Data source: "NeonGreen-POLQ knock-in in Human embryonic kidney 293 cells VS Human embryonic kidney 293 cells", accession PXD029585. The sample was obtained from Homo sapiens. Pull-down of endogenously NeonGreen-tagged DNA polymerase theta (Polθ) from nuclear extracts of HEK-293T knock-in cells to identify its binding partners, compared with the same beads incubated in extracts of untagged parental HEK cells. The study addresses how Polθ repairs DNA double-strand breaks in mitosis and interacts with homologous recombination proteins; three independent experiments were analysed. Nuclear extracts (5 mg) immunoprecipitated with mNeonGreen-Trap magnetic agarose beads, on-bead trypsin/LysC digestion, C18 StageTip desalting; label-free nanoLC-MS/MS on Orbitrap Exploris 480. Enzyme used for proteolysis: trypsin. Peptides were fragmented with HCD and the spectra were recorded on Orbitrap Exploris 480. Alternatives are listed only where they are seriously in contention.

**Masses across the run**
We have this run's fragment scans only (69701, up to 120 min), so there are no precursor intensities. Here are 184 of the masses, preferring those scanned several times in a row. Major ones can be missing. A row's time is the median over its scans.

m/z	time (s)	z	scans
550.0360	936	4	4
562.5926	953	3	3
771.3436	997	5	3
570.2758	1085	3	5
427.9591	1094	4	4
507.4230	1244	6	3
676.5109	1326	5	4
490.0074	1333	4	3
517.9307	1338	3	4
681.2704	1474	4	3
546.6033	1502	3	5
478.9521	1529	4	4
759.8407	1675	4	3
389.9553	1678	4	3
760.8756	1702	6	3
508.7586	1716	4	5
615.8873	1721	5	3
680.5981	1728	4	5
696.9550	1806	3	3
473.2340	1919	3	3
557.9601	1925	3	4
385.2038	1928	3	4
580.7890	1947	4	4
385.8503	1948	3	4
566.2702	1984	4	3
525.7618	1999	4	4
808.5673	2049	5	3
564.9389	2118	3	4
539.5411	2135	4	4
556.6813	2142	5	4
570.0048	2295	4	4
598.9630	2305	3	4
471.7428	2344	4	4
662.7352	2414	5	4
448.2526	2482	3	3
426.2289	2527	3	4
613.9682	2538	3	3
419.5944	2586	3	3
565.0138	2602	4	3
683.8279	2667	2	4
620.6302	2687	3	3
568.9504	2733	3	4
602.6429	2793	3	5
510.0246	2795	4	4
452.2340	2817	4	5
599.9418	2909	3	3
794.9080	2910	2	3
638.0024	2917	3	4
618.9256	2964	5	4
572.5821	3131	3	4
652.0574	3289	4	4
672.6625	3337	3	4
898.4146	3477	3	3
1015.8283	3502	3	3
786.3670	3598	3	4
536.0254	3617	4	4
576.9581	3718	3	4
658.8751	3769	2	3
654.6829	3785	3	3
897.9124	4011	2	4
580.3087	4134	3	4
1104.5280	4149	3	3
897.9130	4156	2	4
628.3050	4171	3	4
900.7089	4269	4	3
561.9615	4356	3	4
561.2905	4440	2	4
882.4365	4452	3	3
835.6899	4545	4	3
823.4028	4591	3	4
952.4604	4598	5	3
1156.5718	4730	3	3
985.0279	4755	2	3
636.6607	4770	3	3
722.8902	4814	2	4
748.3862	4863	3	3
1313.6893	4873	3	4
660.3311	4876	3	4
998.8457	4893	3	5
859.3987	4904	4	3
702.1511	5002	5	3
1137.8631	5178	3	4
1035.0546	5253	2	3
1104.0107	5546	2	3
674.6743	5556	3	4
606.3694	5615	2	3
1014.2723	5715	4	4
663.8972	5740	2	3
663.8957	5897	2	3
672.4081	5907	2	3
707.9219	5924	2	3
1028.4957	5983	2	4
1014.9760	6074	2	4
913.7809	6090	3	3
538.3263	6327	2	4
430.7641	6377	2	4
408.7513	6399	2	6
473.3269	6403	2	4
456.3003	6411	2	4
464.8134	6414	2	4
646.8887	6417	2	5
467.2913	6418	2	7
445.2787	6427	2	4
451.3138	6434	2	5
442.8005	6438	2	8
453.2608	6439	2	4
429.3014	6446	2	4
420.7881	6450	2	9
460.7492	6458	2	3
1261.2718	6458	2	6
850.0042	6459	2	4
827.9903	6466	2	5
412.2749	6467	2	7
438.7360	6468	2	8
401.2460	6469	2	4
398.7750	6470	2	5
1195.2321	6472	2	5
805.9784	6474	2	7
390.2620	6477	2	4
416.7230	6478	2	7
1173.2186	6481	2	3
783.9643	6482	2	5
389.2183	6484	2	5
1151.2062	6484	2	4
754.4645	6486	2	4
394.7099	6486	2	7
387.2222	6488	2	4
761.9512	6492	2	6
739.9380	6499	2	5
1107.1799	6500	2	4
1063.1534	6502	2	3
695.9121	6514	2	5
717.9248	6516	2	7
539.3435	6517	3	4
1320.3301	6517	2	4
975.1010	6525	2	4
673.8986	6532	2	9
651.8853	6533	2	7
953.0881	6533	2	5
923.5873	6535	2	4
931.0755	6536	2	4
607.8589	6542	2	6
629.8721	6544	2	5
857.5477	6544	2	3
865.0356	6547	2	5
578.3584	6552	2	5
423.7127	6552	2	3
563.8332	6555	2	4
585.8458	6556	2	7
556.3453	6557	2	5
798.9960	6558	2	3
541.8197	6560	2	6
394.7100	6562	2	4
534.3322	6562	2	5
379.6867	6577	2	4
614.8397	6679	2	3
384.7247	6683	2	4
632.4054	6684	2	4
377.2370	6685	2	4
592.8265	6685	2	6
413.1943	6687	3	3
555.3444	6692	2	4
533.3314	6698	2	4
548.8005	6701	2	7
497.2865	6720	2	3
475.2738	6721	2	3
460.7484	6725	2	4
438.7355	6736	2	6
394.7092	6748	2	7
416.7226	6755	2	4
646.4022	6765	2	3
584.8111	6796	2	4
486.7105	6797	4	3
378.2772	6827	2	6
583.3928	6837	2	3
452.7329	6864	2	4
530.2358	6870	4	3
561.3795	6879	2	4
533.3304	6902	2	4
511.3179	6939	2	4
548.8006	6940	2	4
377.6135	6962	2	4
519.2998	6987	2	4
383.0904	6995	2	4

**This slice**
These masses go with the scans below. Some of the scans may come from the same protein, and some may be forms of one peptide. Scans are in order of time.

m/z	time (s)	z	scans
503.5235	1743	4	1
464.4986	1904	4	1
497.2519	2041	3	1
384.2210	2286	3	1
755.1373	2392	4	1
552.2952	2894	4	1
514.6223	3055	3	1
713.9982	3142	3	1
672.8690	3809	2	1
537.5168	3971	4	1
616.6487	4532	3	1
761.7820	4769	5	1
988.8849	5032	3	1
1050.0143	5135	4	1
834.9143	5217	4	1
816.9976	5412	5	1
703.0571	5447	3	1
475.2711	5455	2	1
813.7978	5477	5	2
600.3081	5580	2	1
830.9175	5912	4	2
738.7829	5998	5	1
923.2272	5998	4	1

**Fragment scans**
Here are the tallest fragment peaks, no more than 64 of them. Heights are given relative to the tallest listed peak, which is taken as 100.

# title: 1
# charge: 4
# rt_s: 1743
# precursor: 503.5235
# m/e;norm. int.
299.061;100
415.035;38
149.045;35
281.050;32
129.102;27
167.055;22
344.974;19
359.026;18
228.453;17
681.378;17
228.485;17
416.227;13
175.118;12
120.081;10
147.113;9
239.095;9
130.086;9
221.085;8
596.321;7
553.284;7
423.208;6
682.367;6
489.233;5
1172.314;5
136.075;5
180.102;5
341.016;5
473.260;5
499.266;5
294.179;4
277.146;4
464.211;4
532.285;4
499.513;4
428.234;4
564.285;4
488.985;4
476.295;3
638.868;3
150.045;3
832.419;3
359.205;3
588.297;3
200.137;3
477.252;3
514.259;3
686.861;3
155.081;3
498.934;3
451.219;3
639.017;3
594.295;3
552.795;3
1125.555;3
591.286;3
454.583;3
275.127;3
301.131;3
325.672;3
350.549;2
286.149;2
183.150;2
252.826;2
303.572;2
Assignments: 175.118 = y1, 359.205 = y3, 180.102 = y3++, 416.227 = y4, 553.284 = y5, 277.146 = y5++, 325.672 = y6++, 532.285 = y15+++, 596.321 = b10++, 681.378 = b12++, 454.583 = b12+++, 499.266 = p-NH3++++, 120.081 = imm(F), 499.513 = p-NH3++++ iso1
Likeliest peptide: RLFSHPREPALGPHGPSR [0.90]

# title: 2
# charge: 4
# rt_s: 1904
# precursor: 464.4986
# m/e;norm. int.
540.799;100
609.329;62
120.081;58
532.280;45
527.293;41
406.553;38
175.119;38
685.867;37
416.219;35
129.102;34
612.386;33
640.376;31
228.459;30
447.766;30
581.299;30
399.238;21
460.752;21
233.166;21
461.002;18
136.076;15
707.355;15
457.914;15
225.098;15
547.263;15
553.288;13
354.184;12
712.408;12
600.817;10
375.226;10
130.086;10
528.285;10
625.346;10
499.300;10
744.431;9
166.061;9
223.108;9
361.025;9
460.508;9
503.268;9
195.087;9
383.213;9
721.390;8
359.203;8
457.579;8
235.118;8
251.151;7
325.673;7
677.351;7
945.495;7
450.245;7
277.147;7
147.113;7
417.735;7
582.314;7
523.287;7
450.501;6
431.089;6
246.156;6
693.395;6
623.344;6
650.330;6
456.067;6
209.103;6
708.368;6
Relative to scan 1, this peptide measures about 156.10 Da lighter. Shared peaks include scan 1's y1, y3, y4, y5, y5++, y6++ and y15+++.
Assignments: 175.119 = y1, 359.203 = y3, 416.219 = y4, 553.288 = y5, 277.147 = y5++, 650.330 = y6, 325.673 = y6++, 707.355 = y7, 354.184 = y7++, 685.867 = y13++, 457.579 = y13+++, 503.268 = y14+++, 532.280 = y15+++, 581.299 = y16+++, 582.314 = b5, 677.351 = y13-NH3++, 721.390 = b6-NH3, 233.166 = a2, 120.081 = imm(F)
Likeliest peptide: LFSHPREPALGPHGPSR [0.99]

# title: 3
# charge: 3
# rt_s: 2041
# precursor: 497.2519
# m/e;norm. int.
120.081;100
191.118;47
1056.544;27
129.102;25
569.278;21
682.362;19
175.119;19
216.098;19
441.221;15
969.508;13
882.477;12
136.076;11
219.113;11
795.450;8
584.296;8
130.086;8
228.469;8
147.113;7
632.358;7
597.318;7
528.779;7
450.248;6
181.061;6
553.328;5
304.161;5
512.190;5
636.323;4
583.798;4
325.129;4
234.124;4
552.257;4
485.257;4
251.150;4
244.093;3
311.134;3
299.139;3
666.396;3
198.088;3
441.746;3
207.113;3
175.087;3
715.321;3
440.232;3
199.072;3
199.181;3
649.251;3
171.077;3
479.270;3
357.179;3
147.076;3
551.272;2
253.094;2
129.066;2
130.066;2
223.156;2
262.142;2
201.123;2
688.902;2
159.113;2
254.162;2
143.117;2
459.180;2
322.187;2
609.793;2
Assignments: 175.119 = y1, 304.161 = y2, 441.221 = y3, 569.278 = y4, 682.362 = y5, 795.450 = y6, 882.477 = y7, 441.746 = y7++, 969.508 = y8, 485.257 = y8++, 1056.544 = y9, 528.779 = y9++, 636.323 = y11++, 219.113 = b2, 551.272 = y4-H2O, 552.257 = y4-NH3, 583.798 = y10-H2O++, 584.296 = y10-NH3++, 191.118 = a2, 198.088 = SQ-H2O internal, 201.123 = SL internal, 216.098 = SQ internal, 120.081 = imm(F)
Likeliest peptide: AFSQSSSLIQHER [0.85]; or anything else [0.15]

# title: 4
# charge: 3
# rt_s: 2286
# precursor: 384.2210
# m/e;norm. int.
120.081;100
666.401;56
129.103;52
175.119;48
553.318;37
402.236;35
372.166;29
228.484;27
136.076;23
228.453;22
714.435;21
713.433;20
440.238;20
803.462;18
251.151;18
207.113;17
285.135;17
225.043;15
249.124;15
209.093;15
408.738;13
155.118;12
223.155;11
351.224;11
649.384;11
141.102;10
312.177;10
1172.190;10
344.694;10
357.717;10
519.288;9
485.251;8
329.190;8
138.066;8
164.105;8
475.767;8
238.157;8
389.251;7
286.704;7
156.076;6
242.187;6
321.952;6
Assignments: 175.119 = y1, 312.177 = y2, 440.238 = y3, 553.318 = y4, 666.401 = y5, 803.462 = y6, 402.236 = y6++, 475.767 = y7++, 519.288 = y8++, 485.251 = b4, 649.384 = y5-NH3, 223.155 = HL-CO internal, 251.151 = HL internal, 285.135 = FH internal, 372.166 = SFH internal, 120.081 = imm(F)
Likeliest peptide: LSFHLIQHR [0.99]

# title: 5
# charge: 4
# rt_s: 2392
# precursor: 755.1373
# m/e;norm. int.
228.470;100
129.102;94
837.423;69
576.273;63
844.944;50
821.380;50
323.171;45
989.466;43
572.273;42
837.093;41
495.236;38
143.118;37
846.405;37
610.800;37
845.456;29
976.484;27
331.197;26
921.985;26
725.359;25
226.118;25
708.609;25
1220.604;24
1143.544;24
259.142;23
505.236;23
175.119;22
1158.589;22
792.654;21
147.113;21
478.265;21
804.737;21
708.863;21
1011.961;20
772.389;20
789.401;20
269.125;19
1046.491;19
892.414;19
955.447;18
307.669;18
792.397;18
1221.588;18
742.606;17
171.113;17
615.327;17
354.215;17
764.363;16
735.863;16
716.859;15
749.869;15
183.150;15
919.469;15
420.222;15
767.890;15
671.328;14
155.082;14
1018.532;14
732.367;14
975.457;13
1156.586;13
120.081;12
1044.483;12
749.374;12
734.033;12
Assignments: 147.113 = y1, 331.197 = y3, 478.265 = y4, 764.363 = y8, 821.380 = y9, 892.414 = y10, 989.466 = y11, 495.236 = y11++, 1046.491 = y12, 1143.544 = y13, 572.273 = y13++, 772.389 = y23+++, 804.737 = y24+++, 837.093 = y25+++, 708.609 = y28++++, 129.102 = y1-H2O, 576.273 = y5-NH3, 226.118 = GPA internal, 323.171 = PPQ internal, 420.222 = PPQP internal, 120.081 = imm(F), 708.863 = y28++++ iso1, 837.423 = y25+++ iso1
Likeliest peptide: VSPPQPPPPQPPRKDQQPGPAGGGGDFPSK [0.90]

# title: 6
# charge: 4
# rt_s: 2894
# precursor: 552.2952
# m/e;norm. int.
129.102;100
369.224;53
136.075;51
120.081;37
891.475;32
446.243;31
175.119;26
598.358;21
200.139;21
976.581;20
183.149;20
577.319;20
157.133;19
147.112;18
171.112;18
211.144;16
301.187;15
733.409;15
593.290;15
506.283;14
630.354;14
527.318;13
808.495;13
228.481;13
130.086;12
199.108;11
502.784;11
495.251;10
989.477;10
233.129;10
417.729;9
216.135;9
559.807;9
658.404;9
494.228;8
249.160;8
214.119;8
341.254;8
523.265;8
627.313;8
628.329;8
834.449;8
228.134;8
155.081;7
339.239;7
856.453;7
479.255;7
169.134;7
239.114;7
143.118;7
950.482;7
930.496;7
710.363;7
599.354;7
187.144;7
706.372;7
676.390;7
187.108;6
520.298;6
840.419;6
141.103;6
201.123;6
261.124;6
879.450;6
Assignments: 175.119 = y1, 369.224 = y3, 506.283 = y4, 577.319 = y5, 676.390 = y6, 733.409 = y7, 834.449 = y8, 417.729 = y8++, 891.475 = y9, 446.243 = y9++, 502.784 = y10++, 559.807 = y11++, 710.363 = y14++, 840.419 = y16++, 199.108 = b2, 527.318 = b5, 495.251 = b9++, 856.453 = b8-H2O, 593.290 = b11-NH3++, 171.112 = a2, 183.149 = IP-CO internal, 200.139 = NI-CO internal, 211.144 = IP internal, 214.119 = VN internal, 216.135 = SK internal, 228.134 = NI internal, 233.129 = PY-CO internal, 261.124 = PY internal, 339.239 = KIP internal, 136.075 = imm(Y)
Likeliest peptide: TPSKIPYSDVNIGTGVAHPPR [0.99]
Probably mixed in: KLVPIKPAPLPLSPGK, charge 3, m/z 552.36; its peaks: 147.112 = y1, 301.187 = y3, 341.254 = b3, 598.358 = y6, 808.495 = y8, 976.581 = y10

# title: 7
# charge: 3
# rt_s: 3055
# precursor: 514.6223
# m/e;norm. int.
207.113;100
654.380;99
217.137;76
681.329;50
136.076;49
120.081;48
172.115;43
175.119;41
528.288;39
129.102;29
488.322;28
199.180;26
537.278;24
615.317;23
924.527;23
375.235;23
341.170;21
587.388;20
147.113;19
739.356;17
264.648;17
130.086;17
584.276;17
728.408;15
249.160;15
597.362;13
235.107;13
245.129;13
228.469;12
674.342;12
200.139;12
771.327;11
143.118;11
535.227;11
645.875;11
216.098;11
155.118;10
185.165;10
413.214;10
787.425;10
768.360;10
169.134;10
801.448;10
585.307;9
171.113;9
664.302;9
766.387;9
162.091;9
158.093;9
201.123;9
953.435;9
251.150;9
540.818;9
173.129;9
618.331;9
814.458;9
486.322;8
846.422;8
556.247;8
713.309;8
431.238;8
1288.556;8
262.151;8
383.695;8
Assignments: 175.119 = y1, 431.238 = y3, 528.288 = y4, 264.648 = y4++, 615.317 = y5, 728.408 = y6, 924.527 = y8, 540.818 = y9++, 597.362 = y10++, 654.380 = y11++, 235.107 = b2, 618.331 = b5, 814.458 = b7, 158.093 = y1-NH3, 207.113 = a2, 120.081 = imm(F)
Likeliest peptide: SFNLRPVLSPQQR [0.99]

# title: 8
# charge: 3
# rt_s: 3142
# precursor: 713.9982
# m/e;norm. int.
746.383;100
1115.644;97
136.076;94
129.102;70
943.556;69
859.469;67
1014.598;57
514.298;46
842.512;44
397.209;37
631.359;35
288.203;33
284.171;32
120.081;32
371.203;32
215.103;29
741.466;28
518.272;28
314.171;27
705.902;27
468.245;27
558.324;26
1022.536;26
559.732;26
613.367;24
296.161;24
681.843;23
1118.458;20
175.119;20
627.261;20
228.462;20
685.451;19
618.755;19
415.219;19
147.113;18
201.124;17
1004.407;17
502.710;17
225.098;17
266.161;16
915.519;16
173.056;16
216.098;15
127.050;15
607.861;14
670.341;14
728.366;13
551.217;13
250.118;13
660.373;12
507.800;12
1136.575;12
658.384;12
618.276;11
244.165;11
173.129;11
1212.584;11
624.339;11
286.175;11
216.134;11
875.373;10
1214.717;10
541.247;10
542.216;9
Assignments: 147.113 = y1, 284.171 = y2, 371.203 = y3, 518.272 = y4, 631.359 = y5, 746.383 = y6, 859.469 = y7, 1022.536 = y8, 1136.575 = y9, 173.056 = b2, 875.373 = b8, 1004.407 = b9, 502.710 = b9++, 1118.458 = b10, 559.732 = b10++, 129.102 = y1-H2O, 266.161 = y2-H2O, 728.366 = y6-H2O, 551.217 = b10-NH3++, 120.081 = imm(F), 136.076 = imm(Y)
Likeliest peptide: GDSKKDDEENYLDLFSHK [0.99]

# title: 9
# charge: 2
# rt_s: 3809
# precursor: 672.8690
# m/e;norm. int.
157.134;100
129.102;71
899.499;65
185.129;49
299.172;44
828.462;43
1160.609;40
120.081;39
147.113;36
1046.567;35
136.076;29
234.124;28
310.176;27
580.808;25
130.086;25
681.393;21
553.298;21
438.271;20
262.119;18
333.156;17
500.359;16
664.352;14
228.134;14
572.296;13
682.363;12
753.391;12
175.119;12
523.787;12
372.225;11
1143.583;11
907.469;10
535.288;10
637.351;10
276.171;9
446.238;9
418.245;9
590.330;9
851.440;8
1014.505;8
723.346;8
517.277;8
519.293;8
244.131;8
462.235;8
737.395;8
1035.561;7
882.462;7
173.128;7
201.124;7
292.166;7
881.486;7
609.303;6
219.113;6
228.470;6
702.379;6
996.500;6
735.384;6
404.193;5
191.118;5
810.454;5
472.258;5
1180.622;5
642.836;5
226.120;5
Assignments: none made
Likeliest peptide: no peptide assigned

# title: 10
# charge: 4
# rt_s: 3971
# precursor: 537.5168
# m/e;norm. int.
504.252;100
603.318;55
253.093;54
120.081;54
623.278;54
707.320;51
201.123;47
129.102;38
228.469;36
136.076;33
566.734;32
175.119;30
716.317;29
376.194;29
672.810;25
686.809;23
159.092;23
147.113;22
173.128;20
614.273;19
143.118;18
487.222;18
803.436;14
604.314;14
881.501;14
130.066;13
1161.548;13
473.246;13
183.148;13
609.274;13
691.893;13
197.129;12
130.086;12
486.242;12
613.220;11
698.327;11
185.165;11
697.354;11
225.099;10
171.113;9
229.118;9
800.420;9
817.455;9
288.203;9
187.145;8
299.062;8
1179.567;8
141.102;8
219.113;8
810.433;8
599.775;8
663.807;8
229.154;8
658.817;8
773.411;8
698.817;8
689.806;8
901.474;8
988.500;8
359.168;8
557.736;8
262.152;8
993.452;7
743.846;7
Assignments: 175.119 = y1, 262.152 = y2, 376.194 = y3, 504.252 = y4, 603.318 = y5, 803.436 = y7, 253.093 = b2, 613.220 = b6, 566.734 = b10++, 623.278 = b11++, 672.810 = b12++, 359.168 = y3-NH3, 486.242 = y4-H2O, 487.222 = y4-NH3, 557.736 = b10-H2O++, 614.273 = b11-H2O++, 663.807 = b12-H2O++, 707.320 = b13-H2O++, 225.099 = a2, 173.128 = SL-CO internal, 201.123 = SL internal, 120.081 = imm(F)
Likeliest peptide: DHGTSDFRESLVSLVQNSR [0.99]

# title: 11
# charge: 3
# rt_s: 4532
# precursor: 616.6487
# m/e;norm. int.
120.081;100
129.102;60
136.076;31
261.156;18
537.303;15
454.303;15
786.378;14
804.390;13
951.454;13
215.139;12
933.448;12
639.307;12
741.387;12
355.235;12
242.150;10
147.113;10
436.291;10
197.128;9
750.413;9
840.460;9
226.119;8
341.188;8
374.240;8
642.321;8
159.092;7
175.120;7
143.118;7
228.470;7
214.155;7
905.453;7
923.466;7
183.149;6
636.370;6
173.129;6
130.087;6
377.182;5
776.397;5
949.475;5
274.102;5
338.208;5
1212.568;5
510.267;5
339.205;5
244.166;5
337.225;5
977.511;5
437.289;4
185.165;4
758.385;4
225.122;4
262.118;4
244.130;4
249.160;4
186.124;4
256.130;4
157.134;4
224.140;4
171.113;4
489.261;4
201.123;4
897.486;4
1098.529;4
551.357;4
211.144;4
Assignments: 147.113 = y1, 261.156 = y2, 374.240 = y3, 537.303 = y4, 636.370 = y5, 750.413 = y6, 897.486 = y7, 804.390 = b6, 951.454 = b7, 1098.529 = b8, 1212.568 = b9, 129.102 = y1-H2O, 130.087 = y1-NH3, 244.130 = y2-NH3, 225.122 = b2-H2O, 510.267 = b4-H2O, 256.130 = b4-NH3++, 639.307 = b5-H2O, 786.378 = b6-H2O, 933.448 = b7-H2O, 215.139 = a2, 776.397 = a6, 923.466 = a7, 262.118 = FN internal, 377.182 = NVY internal, 120.081 = imm(F), 136.076 = imm(Y)
Likeliest peptide: ELEREFFFNVYINK [0.99]

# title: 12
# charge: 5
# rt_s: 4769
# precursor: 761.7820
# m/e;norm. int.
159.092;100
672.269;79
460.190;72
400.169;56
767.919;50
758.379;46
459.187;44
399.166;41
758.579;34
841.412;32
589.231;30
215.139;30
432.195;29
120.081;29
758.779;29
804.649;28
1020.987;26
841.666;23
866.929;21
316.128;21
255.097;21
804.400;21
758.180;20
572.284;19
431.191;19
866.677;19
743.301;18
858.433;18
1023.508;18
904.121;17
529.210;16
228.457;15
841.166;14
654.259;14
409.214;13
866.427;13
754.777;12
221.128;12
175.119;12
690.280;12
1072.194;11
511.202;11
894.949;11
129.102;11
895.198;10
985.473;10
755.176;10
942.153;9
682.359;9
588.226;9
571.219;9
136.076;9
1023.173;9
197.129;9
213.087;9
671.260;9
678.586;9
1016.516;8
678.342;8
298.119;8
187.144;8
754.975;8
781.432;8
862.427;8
Assignments: 175.119 = y1, 767.919 = y13++, 1016.516 = y18++, 858.433 = y23+++, 904.121 = y24+++, 1023.173 = y27+++, 1072.194 = y28+++, 213.087 = b2-NH3, 758.180 = p-H2O^5, 758.379 = p-NH3^5, 120.081 = imm(F), 758.579 = p-NH3^5 iso1, 758.779 = p-NH3^5 iso2, 1023.508 = y27+++ iso1
Likeliest peptide: QTLTFFDELHNVGRDHGTSDFRESLVSLVQNSR [0.60]; or anything else [0.40]

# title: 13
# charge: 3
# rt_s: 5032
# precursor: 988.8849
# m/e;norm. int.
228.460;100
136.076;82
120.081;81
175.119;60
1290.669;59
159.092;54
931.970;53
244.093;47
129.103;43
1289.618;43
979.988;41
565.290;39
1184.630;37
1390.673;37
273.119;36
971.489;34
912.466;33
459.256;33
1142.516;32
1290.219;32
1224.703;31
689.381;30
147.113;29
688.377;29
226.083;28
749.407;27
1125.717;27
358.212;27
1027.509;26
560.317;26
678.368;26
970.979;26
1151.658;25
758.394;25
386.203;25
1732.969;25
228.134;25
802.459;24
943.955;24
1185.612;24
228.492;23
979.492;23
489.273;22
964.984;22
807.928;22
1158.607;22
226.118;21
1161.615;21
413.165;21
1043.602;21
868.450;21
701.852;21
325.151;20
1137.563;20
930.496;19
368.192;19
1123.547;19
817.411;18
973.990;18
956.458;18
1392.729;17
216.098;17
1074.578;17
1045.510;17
Assignments: 147.113 = y1, 689.381 = y6, 802.459 = y7, 1224.703 = y22++, 1290.219 = y23++, 216.098 = b3, 273.119 = b4, 386.203 = b5, 129.103 = y1-H2O, 368.192 = b5-H2O, 120.081 = imm(F)
Likeliest peptide: SAGGLMFNTGIGQHILKNPLIINSIIDK [0.90]

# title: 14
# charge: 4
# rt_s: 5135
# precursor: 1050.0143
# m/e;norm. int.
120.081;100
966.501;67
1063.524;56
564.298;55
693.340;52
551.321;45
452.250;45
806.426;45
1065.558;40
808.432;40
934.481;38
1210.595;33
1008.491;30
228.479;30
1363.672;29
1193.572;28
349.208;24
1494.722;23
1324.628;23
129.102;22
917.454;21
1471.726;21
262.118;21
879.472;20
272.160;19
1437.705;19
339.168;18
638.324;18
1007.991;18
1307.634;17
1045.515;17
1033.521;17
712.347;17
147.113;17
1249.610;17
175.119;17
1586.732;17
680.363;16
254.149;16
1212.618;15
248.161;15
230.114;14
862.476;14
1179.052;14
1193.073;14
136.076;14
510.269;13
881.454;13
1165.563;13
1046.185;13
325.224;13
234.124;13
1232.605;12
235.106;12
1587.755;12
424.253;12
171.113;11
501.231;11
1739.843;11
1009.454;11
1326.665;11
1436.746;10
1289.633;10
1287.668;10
Assignments: 147.113 = y1, 248.161 = y2, 349.208 = y3, 564.298 = y5, 693.340 = y6, 806.426 = y7, 934.481 = y8, 1063.524 = y9, 1210.595 = y10, 1324.628 = y11, 1471.726 = y12, 1586.732 = y13, 1165.563 = y20++, 171.113 = b2, 272.160 = b3, 862.476 = b8, 1289.633 = b13, 1739.843 = b17, 1007.991 = b19++, 1193.073 = b23++, 1249.610 = b24++, 1363.672 = b26++, 1045.515 = b29+++, 129.102 = y1-H2O, 917.454 = y8-NH3, 1193.572 = y10-NH3, 254.149 = b3-H2O, 424.253 = b5-H2O, 230.114 = QT internal, 234.124 = FN-CO internal, 262.118 = FN internal, 120.081 = imm(F), 136.076 = imm(Y), 1008.491 = b19++ iso1
Likeliest peptide: LGTVATYRGPSEGFTSDKFPSEGLLDFNFEQLESQTTK [0.99]

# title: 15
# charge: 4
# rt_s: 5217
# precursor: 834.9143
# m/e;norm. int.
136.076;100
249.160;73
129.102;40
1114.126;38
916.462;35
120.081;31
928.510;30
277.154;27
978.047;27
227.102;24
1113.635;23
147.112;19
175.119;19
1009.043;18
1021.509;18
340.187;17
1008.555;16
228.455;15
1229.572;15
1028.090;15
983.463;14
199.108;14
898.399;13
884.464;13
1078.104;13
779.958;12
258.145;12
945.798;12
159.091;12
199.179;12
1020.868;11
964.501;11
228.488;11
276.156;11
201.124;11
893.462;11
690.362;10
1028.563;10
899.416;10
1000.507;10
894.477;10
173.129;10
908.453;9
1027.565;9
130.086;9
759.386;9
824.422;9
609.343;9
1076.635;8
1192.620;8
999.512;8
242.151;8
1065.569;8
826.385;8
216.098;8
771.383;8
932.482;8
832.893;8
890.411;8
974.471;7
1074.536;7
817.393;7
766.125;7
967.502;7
Assignments: 147.112 = y1, 276.156 = y2, 690.362 = y6, 824.422 = y14++, 916.462 = y16++, 277.154 = b2, 983.463 = b26+++, 129.102 = y1-H2O, 130.086 = y1-NH3, 258.145 = y2-H2O, 1027.565 = y9-NH3, 884.464 = y16-CH4SO++, 1021.509 = y18-H2O++, 249.160 = a2, 340.187 = LPE internal, 120.081 = imm(F), 136.076 = imm(Y), 1028.563 = y9-NH3 iso1
Likeliest peptide: YLPELMAEKDSLDPSFTHAM[+15.9949]QLLTAEIEK [0.90]

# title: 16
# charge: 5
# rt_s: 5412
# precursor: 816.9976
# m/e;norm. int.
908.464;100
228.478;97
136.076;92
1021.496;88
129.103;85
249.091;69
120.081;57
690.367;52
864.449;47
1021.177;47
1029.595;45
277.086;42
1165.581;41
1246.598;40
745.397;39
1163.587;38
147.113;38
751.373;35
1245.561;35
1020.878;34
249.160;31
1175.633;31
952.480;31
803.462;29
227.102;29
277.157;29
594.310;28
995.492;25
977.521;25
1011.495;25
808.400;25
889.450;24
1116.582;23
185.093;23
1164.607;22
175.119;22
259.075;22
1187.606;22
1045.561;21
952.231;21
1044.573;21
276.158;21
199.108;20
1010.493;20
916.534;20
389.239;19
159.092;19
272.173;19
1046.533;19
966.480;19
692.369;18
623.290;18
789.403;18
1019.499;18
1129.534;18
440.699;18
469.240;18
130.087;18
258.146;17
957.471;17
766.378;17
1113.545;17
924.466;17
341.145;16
Relative to scan 15, the neutral mass is about 744.32 Da heavier. Shared peaks include scan 15's y1, y2 and y6.
Assignments: 147.113 = y1, 276.158 = y2, 389.239 = y3, 690.367 = y6, 803.462 = y7, 916.534 = y8, 1175.633 = y10, 692.369 = y12++, 908.464 = y16++, 1187.606 = y21++, 277.086 = b2, 129.103 = y1-H2O, 130.087 = y1-NH3, 258.146 = y2-H2O, 957.471 = y17-NH3++, 259.075 = b2-H2O, 249.091 = a2, 341.145 = PEN internal, 469.240 = PENK internal, 120.081 = imm(F), 136.076 = imm(Y)
Likeliest peptide: M[+15.9949]EPENKYLPELM[+15.9949]AEKDSLDPSFTHAMQLLTAEIEK [0.90]

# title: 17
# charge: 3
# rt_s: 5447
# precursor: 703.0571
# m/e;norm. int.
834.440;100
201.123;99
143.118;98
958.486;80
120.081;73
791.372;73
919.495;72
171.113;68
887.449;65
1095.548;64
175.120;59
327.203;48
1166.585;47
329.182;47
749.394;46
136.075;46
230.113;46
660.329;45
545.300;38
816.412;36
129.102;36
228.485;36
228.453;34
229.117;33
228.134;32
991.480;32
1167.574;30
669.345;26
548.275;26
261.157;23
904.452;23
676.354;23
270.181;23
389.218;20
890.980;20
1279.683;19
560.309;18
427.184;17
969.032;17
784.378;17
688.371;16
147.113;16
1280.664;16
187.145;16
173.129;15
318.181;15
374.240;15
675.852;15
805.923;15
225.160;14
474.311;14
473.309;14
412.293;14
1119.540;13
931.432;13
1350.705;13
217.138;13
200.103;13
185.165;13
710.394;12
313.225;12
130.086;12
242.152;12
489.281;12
Assignments: 175.120 = y1, 669.345 = y6, 816.412 = y7, 887.449 = y8, 958.486 = y9, 1095.548 = y10, 548.275 = y10++, 1166.585 = y11, 1279.683 = y12, 1350.705 = y13, 675.852 = y13++, 749.394 = y14++, 805.923 = y15++, 834.440 = y16++, 890.980 = y17++, 919.495 = y18++, 969.032 = y19++, 171.113 = b2, 270.181 = b3, 327.203 = b4, 143.118 = a2, 200.103 = AQ internal, 228.134 = GIG internal, 230.113 = SAA internal, 318.181 = GLF internal, 389.218 = GLFA internal, 120.081 = imm(F), 676.354 = y13++ iso1
Likeliest peptide: GLVGIGLFALAHAAFSAAQHR [0.99]
Probably mixed in: DLESLQTAEQSLMDLQER, charge 3, m/z 702.67; its peaks: 229.117 = b2, 660.329 = y5, 791.372 = y6, 904.452 = y7, 1119.540 = y9

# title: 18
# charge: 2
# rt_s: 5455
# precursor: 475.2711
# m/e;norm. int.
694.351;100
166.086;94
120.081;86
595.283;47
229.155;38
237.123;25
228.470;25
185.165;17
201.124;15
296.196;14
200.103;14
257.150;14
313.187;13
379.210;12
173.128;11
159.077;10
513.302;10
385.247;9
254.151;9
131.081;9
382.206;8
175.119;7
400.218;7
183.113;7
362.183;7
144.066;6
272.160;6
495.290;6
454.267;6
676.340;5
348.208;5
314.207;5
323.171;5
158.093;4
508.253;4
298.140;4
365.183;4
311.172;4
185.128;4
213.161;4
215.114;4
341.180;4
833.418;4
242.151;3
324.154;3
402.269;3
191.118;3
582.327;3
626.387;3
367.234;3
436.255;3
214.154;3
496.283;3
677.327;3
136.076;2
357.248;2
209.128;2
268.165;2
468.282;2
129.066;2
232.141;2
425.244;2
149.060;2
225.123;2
Assignments: 166.086 = y1, 237.123 = y2, 324.154 = y3, 201.124 = b2, 314.207 = b3, 385.247 = b4, 513.302 = b5, 626.387 = b6, 183.113 = b2-H2O, 296.196 = b3-H2O, 367.234 = b4-H2O, 495.290 = b5-H2O, 496.283 = b5-NH3, 173.128 = a2, 357.248 = a4, 254.151 = SLA-H2O internal, 272.160 = SLA internal, 313.187 = LAQ internal, 400.218 = SLAQ internal, 120.081 = imm(F)
Likeliest peptide: LSLAQLSAF [0.99]

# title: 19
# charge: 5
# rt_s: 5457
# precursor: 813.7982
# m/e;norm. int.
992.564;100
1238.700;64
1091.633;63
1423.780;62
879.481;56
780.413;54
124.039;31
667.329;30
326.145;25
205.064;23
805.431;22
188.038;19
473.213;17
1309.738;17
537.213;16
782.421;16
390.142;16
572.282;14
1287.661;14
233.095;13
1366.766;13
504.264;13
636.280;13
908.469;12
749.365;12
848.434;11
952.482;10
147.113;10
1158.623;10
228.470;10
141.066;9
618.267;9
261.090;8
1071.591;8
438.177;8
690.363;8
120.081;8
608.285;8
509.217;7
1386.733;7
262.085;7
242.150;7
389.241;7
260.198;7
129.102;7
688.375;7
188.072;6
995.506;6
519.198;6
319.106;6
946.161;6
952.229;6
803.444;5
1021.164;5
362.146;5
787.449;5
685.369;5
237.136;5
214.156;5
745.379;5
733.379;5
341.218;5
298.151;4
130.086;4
Relative to scan 16, this peptide measures about 16.00 Da lighter. The peaks in common include that scan's y1, y3, y6, y7 and y16++. Shifted by that mass: scan 16's b2 to 261.090.
Assignments: 147.113 = y1, 389.241 = y3, 690.363 = y6, 803.444 = y7, 908.469 = y16++, 749.365 = y20+++, 1287.661 = y23++, 261.090 = b2, 129.102 = y1-H2O, 130.086 = y1-NH3, 572.282 = y5-NH3, 1158.623 = y10-NH3, 438.177 = b7-NH3++, 233.095 = a2, 120.081 = imm(F)
Likeliest peptide: MEPENKYLPELM[+15.9949]AEKDSLDPSFTHAMQLLTAEIEK [0.60]; or anything else [0.40]
Probably mixed in: GM[+15.9949]GGAFVLVLYDEIK, charge 2, m/z 814.42; its peaks: 205.064 = b2, 260.198 = y2, 262.085 = b3, 319.106 = b4, 390.142 = b5, 504.264 = y4, 537.213 = b6, 636.280 = b7, 667.329 = y5, 780.413 = y6, 848.434 = b9, 879.481 = y7, 992.564 = y8, 1091.633 = y9, 1238.700 = y10, 1309.738 = y11, 1366.766 = y12, 1423.780 = y13

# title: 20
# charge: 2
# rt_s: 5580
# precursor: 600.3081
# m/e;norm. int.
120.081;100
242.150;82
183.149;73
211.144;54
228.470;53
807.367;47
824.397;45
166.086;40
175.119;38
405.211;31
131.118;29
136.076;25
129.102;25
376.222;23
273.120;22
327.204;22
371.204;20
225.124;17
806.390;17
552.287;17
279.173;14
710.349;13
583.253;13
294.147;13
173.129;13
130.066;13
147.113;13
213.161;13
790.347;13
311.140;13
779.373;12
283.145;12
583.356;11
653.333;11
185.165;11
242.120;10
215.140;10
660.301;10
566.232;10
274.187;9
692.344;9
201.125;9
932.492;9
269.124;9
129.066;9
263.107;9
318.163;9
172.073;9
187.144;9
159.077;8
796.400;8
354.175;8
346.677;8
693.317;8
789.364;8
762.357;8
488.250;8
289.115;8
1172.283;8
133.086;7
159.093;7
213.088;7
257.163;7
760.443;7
Assignments: 166.086 = y1, 279.173 = y2, 376.222 = y3, 242.150 = b2, 405.211 = b3, 552.287 = b4, 653.333 = b5, 710.349 = b6, 824.397 = b7, 225.124 = b2-NH3, 692.344 = b6-H2O, 693.317 = b6-NH3, 806.390 = b7-H2O, 807.367 = b7-NH3, 796.400 = a7, 159.077 = TG internal, 172.073 = GN internal, 183.149 = PL-CO internal, 211.144 = PL internal, 269.124 = GNP internal, 273.120 = TGN internal, 283.145 = YF-CO internal, 311.140 = YF internal, 120.081 = imm(F), 136.076 = imm(Y)
Likeliest peptide: LQYFTGNPLF [0.99]

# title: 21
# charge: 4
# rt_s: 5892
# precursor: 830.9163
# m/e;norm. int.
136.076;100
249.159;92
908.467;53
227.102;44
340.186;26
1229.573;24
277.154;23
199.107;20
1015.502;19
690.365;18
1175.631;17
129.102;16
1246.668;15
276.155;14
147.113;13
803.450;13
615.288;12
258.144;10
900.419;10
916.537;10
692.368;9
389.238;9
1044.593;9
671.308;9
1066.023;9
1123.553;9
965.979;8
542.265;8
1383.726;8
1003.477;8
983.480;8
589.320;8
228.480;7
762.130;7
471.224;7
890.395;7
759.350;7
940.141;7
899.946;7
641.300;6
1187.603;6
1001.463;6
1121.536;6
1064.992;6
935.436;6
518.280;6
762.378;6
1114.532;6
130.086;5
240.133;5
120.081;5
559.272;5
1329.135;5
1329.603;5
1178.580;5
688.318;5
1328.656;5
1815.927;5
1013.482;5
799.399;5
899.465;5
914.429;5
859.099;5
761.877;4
Against scan 15, the neutral mass is about 15.99 Da lighter. The peaks in common include that scan's b2, y1, y2 and y6. Moved by the same mass, divided by the ion's charge: scan 15's y16++ to 908.467.
Assignments: 147.113 = y1, 276.155 = y2, 389.238 = y3, 518.280 = y4, 589.320 = y5, 690.365 = y6, 803.450 = y7, 916.537 = y8, 1044.593 = y9, 1175.631 = y10, 1246.668 = y11, 1383.726 = y12, 692.368 = y12++, 1815.927 = y16, 908.467 = y16++, 965.979 = y17++, 1123.553 = y20++, 1187.603 = y21++, 940.141 = y25+++, 1015.502 = y27+++, 761.877 = y27++++, 277.154 = b2, 129.102 = y1-H2O, 130.086 = y1-NH3, 258.144 = y2-H2O, 899.465 = y16-H2O++, 899.946 = y16-NH3++, 1064.992 = b19-NH3++, 249.159 = a2, 199.107 = PE-CO internal, 227.102 = PE internal, 340.186 = LPE internal, 471.224 = PELM internal, 542.265 = PELMA internal, 641.300 = PSFTHA internal, 671.308 = PELMAE internal, 120.081 = imm(F), 136.076 = imm(Y), 762.130 = y27++++ iso1, 762.378 = y27++++ iso2
Likeliest peptide: YLPELMAEKDSLDPSFTHAMQLLTAEIEK [0.99]

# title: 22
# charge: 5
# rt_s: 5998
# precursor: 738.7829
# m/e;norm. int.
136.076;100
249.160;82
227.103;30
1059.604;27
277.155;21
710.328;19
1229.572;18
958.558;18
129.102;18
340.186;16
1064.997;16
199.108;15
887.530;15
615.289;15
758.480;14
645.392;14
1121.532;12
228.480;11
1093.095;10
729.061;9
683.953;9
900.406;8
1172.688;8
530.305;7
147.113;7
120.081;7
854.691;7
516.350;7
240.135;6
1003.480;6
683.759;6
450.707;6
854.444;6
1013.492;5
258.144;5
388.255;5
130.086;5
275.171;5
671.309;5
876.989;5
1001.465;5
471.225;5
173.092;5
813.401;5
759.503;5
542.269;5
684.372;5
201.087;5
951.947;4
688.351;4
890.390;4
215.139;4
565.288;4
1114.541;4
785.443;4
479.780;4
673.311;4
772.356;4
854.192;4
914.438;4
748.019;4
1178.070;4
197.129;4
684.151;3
Relative to scan 21, this peptide measures about 369.24 Da heavier. Recurring here: that scan's b2 and y1. Shifted by that mass: that scan's y2 to 645.392 (y5 here), y3 to 758.480 (y6 here), y5 to 958.558 (y8 here), y6 to 1059.604 (y9 here), y7 to 1172.688 (y10 here).
Assignments: 147.113 = y1, 275.171 = y2, 388.255 = y3, 516.350 = y4, 645.392 = y5, 758.480 = y6, 958.558 = y8, 479.780 = y8++, 1059.604 = y9, 530.305 = y9++, 1172.688 = y10, 876.989 = y15++, 1093.095 = y19++, 729.061 = y19+++, 277.155 = b2, 129.102 = y1-H2O, 130.086 = y1-NH3, 258.144 = y2-NH3, 1064.997 = b19-NH3++, 249.160 = a2, 173.092 = TA internal, 197.129 = LT-H2O internal, 199.108 = PE-CO internal, 201.087 = AE internal, 215.139 = LT internal, 227.103 = PE internal, 340.186 = LPE internal, 471.225 = PELM internal, 671.309 = PELMAE internal, 120.081 = imm(F), 136.076 = imm(Y)
Likeliest peptide: YLPELMAEKDSLDPSFTHAMQLLTAEIEKIQK [0.90]

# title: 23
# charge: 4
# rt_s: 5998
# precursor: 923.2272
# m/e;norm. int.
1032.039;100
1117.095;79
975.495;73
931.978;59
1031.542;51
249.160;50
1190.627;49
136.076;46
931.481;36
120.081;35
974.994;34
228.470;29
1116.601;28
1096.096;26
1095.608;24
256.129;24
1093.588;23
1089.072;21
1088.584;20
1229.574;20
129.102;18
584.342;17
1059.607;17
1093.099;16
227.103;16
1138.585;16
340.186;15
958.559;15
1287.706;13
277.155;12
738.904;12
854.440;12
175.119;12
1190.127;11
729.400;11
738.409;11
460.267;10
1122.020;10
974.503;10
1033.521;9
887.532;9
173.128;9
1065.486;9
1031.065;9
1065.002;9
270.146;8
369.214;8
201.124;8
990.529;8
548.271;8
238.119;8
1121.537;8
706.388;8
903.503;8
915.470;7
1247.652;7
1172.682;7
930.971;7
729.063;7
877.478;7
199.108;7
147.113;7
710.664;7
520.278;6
The same neutral mass as scan 22, in a different charge state and at about the same time. The peaks in common include that scan's b2, y1, y8, y9, y10, y19++ and y19+++.
Assignments: 147.113 = y1, 958.559 = y8, 1059.607 = y9, 1172.682 = y10, 1093.099 = y19++, 729.063 = y19+++, 1138.585 = y30+++, 277.155 = b2, 129.102 = y1-H2O, 1065.002 = b19-NH3++, 249.160 = a2, 120.081 = imm(F), 136.076 = imm(Y), 729.400 = y19+++ iso1
Likeliest peptide: YLPELMAEKDSLDPSFTHAMQLLTAEIEKIQK [0.60]; or anything else [0.40]

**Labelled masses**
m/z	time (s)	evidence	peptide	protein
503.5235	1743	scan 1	RLFSHPREPALGPHGPSR	RAVER1
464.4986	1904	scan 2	LFSHPREPALGPHGPSR	RAVER1
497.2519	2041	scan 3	AFSQSSSLIQHER	-
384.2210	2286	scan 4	LSFHLIQHR	ZNF696
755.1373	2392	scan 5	VSPPQPPPPQPPRKDQQPGPAGGGGDFPSK	SF1
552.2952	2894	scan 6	TPSKIPYSDVNIGTGVAHPPR	MAN1B1
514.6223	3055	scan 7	SFNLRPVLSPQQR	ZNF79
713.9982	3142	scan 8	GDSKKDDEENYLDLFSHK	KHDRBS1
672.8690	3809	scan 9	no label	-
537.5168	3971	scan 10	DHGTSDFRESLVSLVQNSR	MIS12
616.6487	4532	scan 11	ELEREFFFNVYINK	HOXD11 (or a close relative)
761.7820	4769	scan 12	QTLTFFDELHNVGRDHGTSDFRESLVSLVQNSR (uncertain)	MIS12, if the peptide is right
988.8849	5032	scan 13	SAGGLMFNTGIGQHILKNPLIINSIIDK	DIMT1
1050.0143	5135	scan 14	LGTVATYRGPSEGFTSDKFPSEGLLDFNFEQLESQTTK	ZNF106
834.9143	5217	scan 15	YLPELMAEKDSLDPSFTHAM[+15.9949]QLLTAEIEK	KHDRBS1
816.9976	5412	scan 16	M[+15.9949]EPENKYLPELM[+15.9949]AEKDSLDPSFTHAMQLLTAEIEK	KHDRBS1
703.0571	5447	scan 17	GLVGIGLFALAHAAFSAAQHR	MMGT1
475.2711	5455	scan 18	LSLAQLSAF	LENG8
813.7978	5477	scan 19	MEPENKYLPELM[+15.9949]AEKDSLDPSFTHAMQLLTAEIEK (uncertain)	KHDRBS1, if the peptide is right
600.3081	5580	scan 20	LQYFTGNPLF	HOXD11
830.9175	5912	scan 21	YLPELMAEKDSLDPSFTHAMQLLTAEIEK	KHDRBS1
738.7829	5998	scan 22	YLPELMAEKDSLDPSFTHAMQLLTAEIEKIQK	KHDRBS1
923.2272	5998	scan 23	YLPELMAEKDSLDPSFTHAMQLLTAEIEKIQK (uncertain)	KHDRBS1, if the peptide is right

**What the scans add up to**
- Scans 1 and 2: 2 peptides of Isoform 2 of Ribonucleoprotein PTB-binding 1 (RAVER1, Q8IY67-2). These scans cover residues 596-613 of its 739 residues.
- Scans 8, 15, 16, 21 and 22: 4 peptides of KH domain-containing, RNA-binding, signal transduction-associated protein 1 (KHDRBS1, Q07666). These scans cover residues 97-152 of its 443 residues. Scans 19 and 23 may belong here too.
- Scans 11 and 20: 2 peptides of Homeobox protein Hox-D11 (HOXD11, P31277). These scans cover residues 280-293 and 329-338 of its 338 residues. 1 of the peptides could also come from a close relative.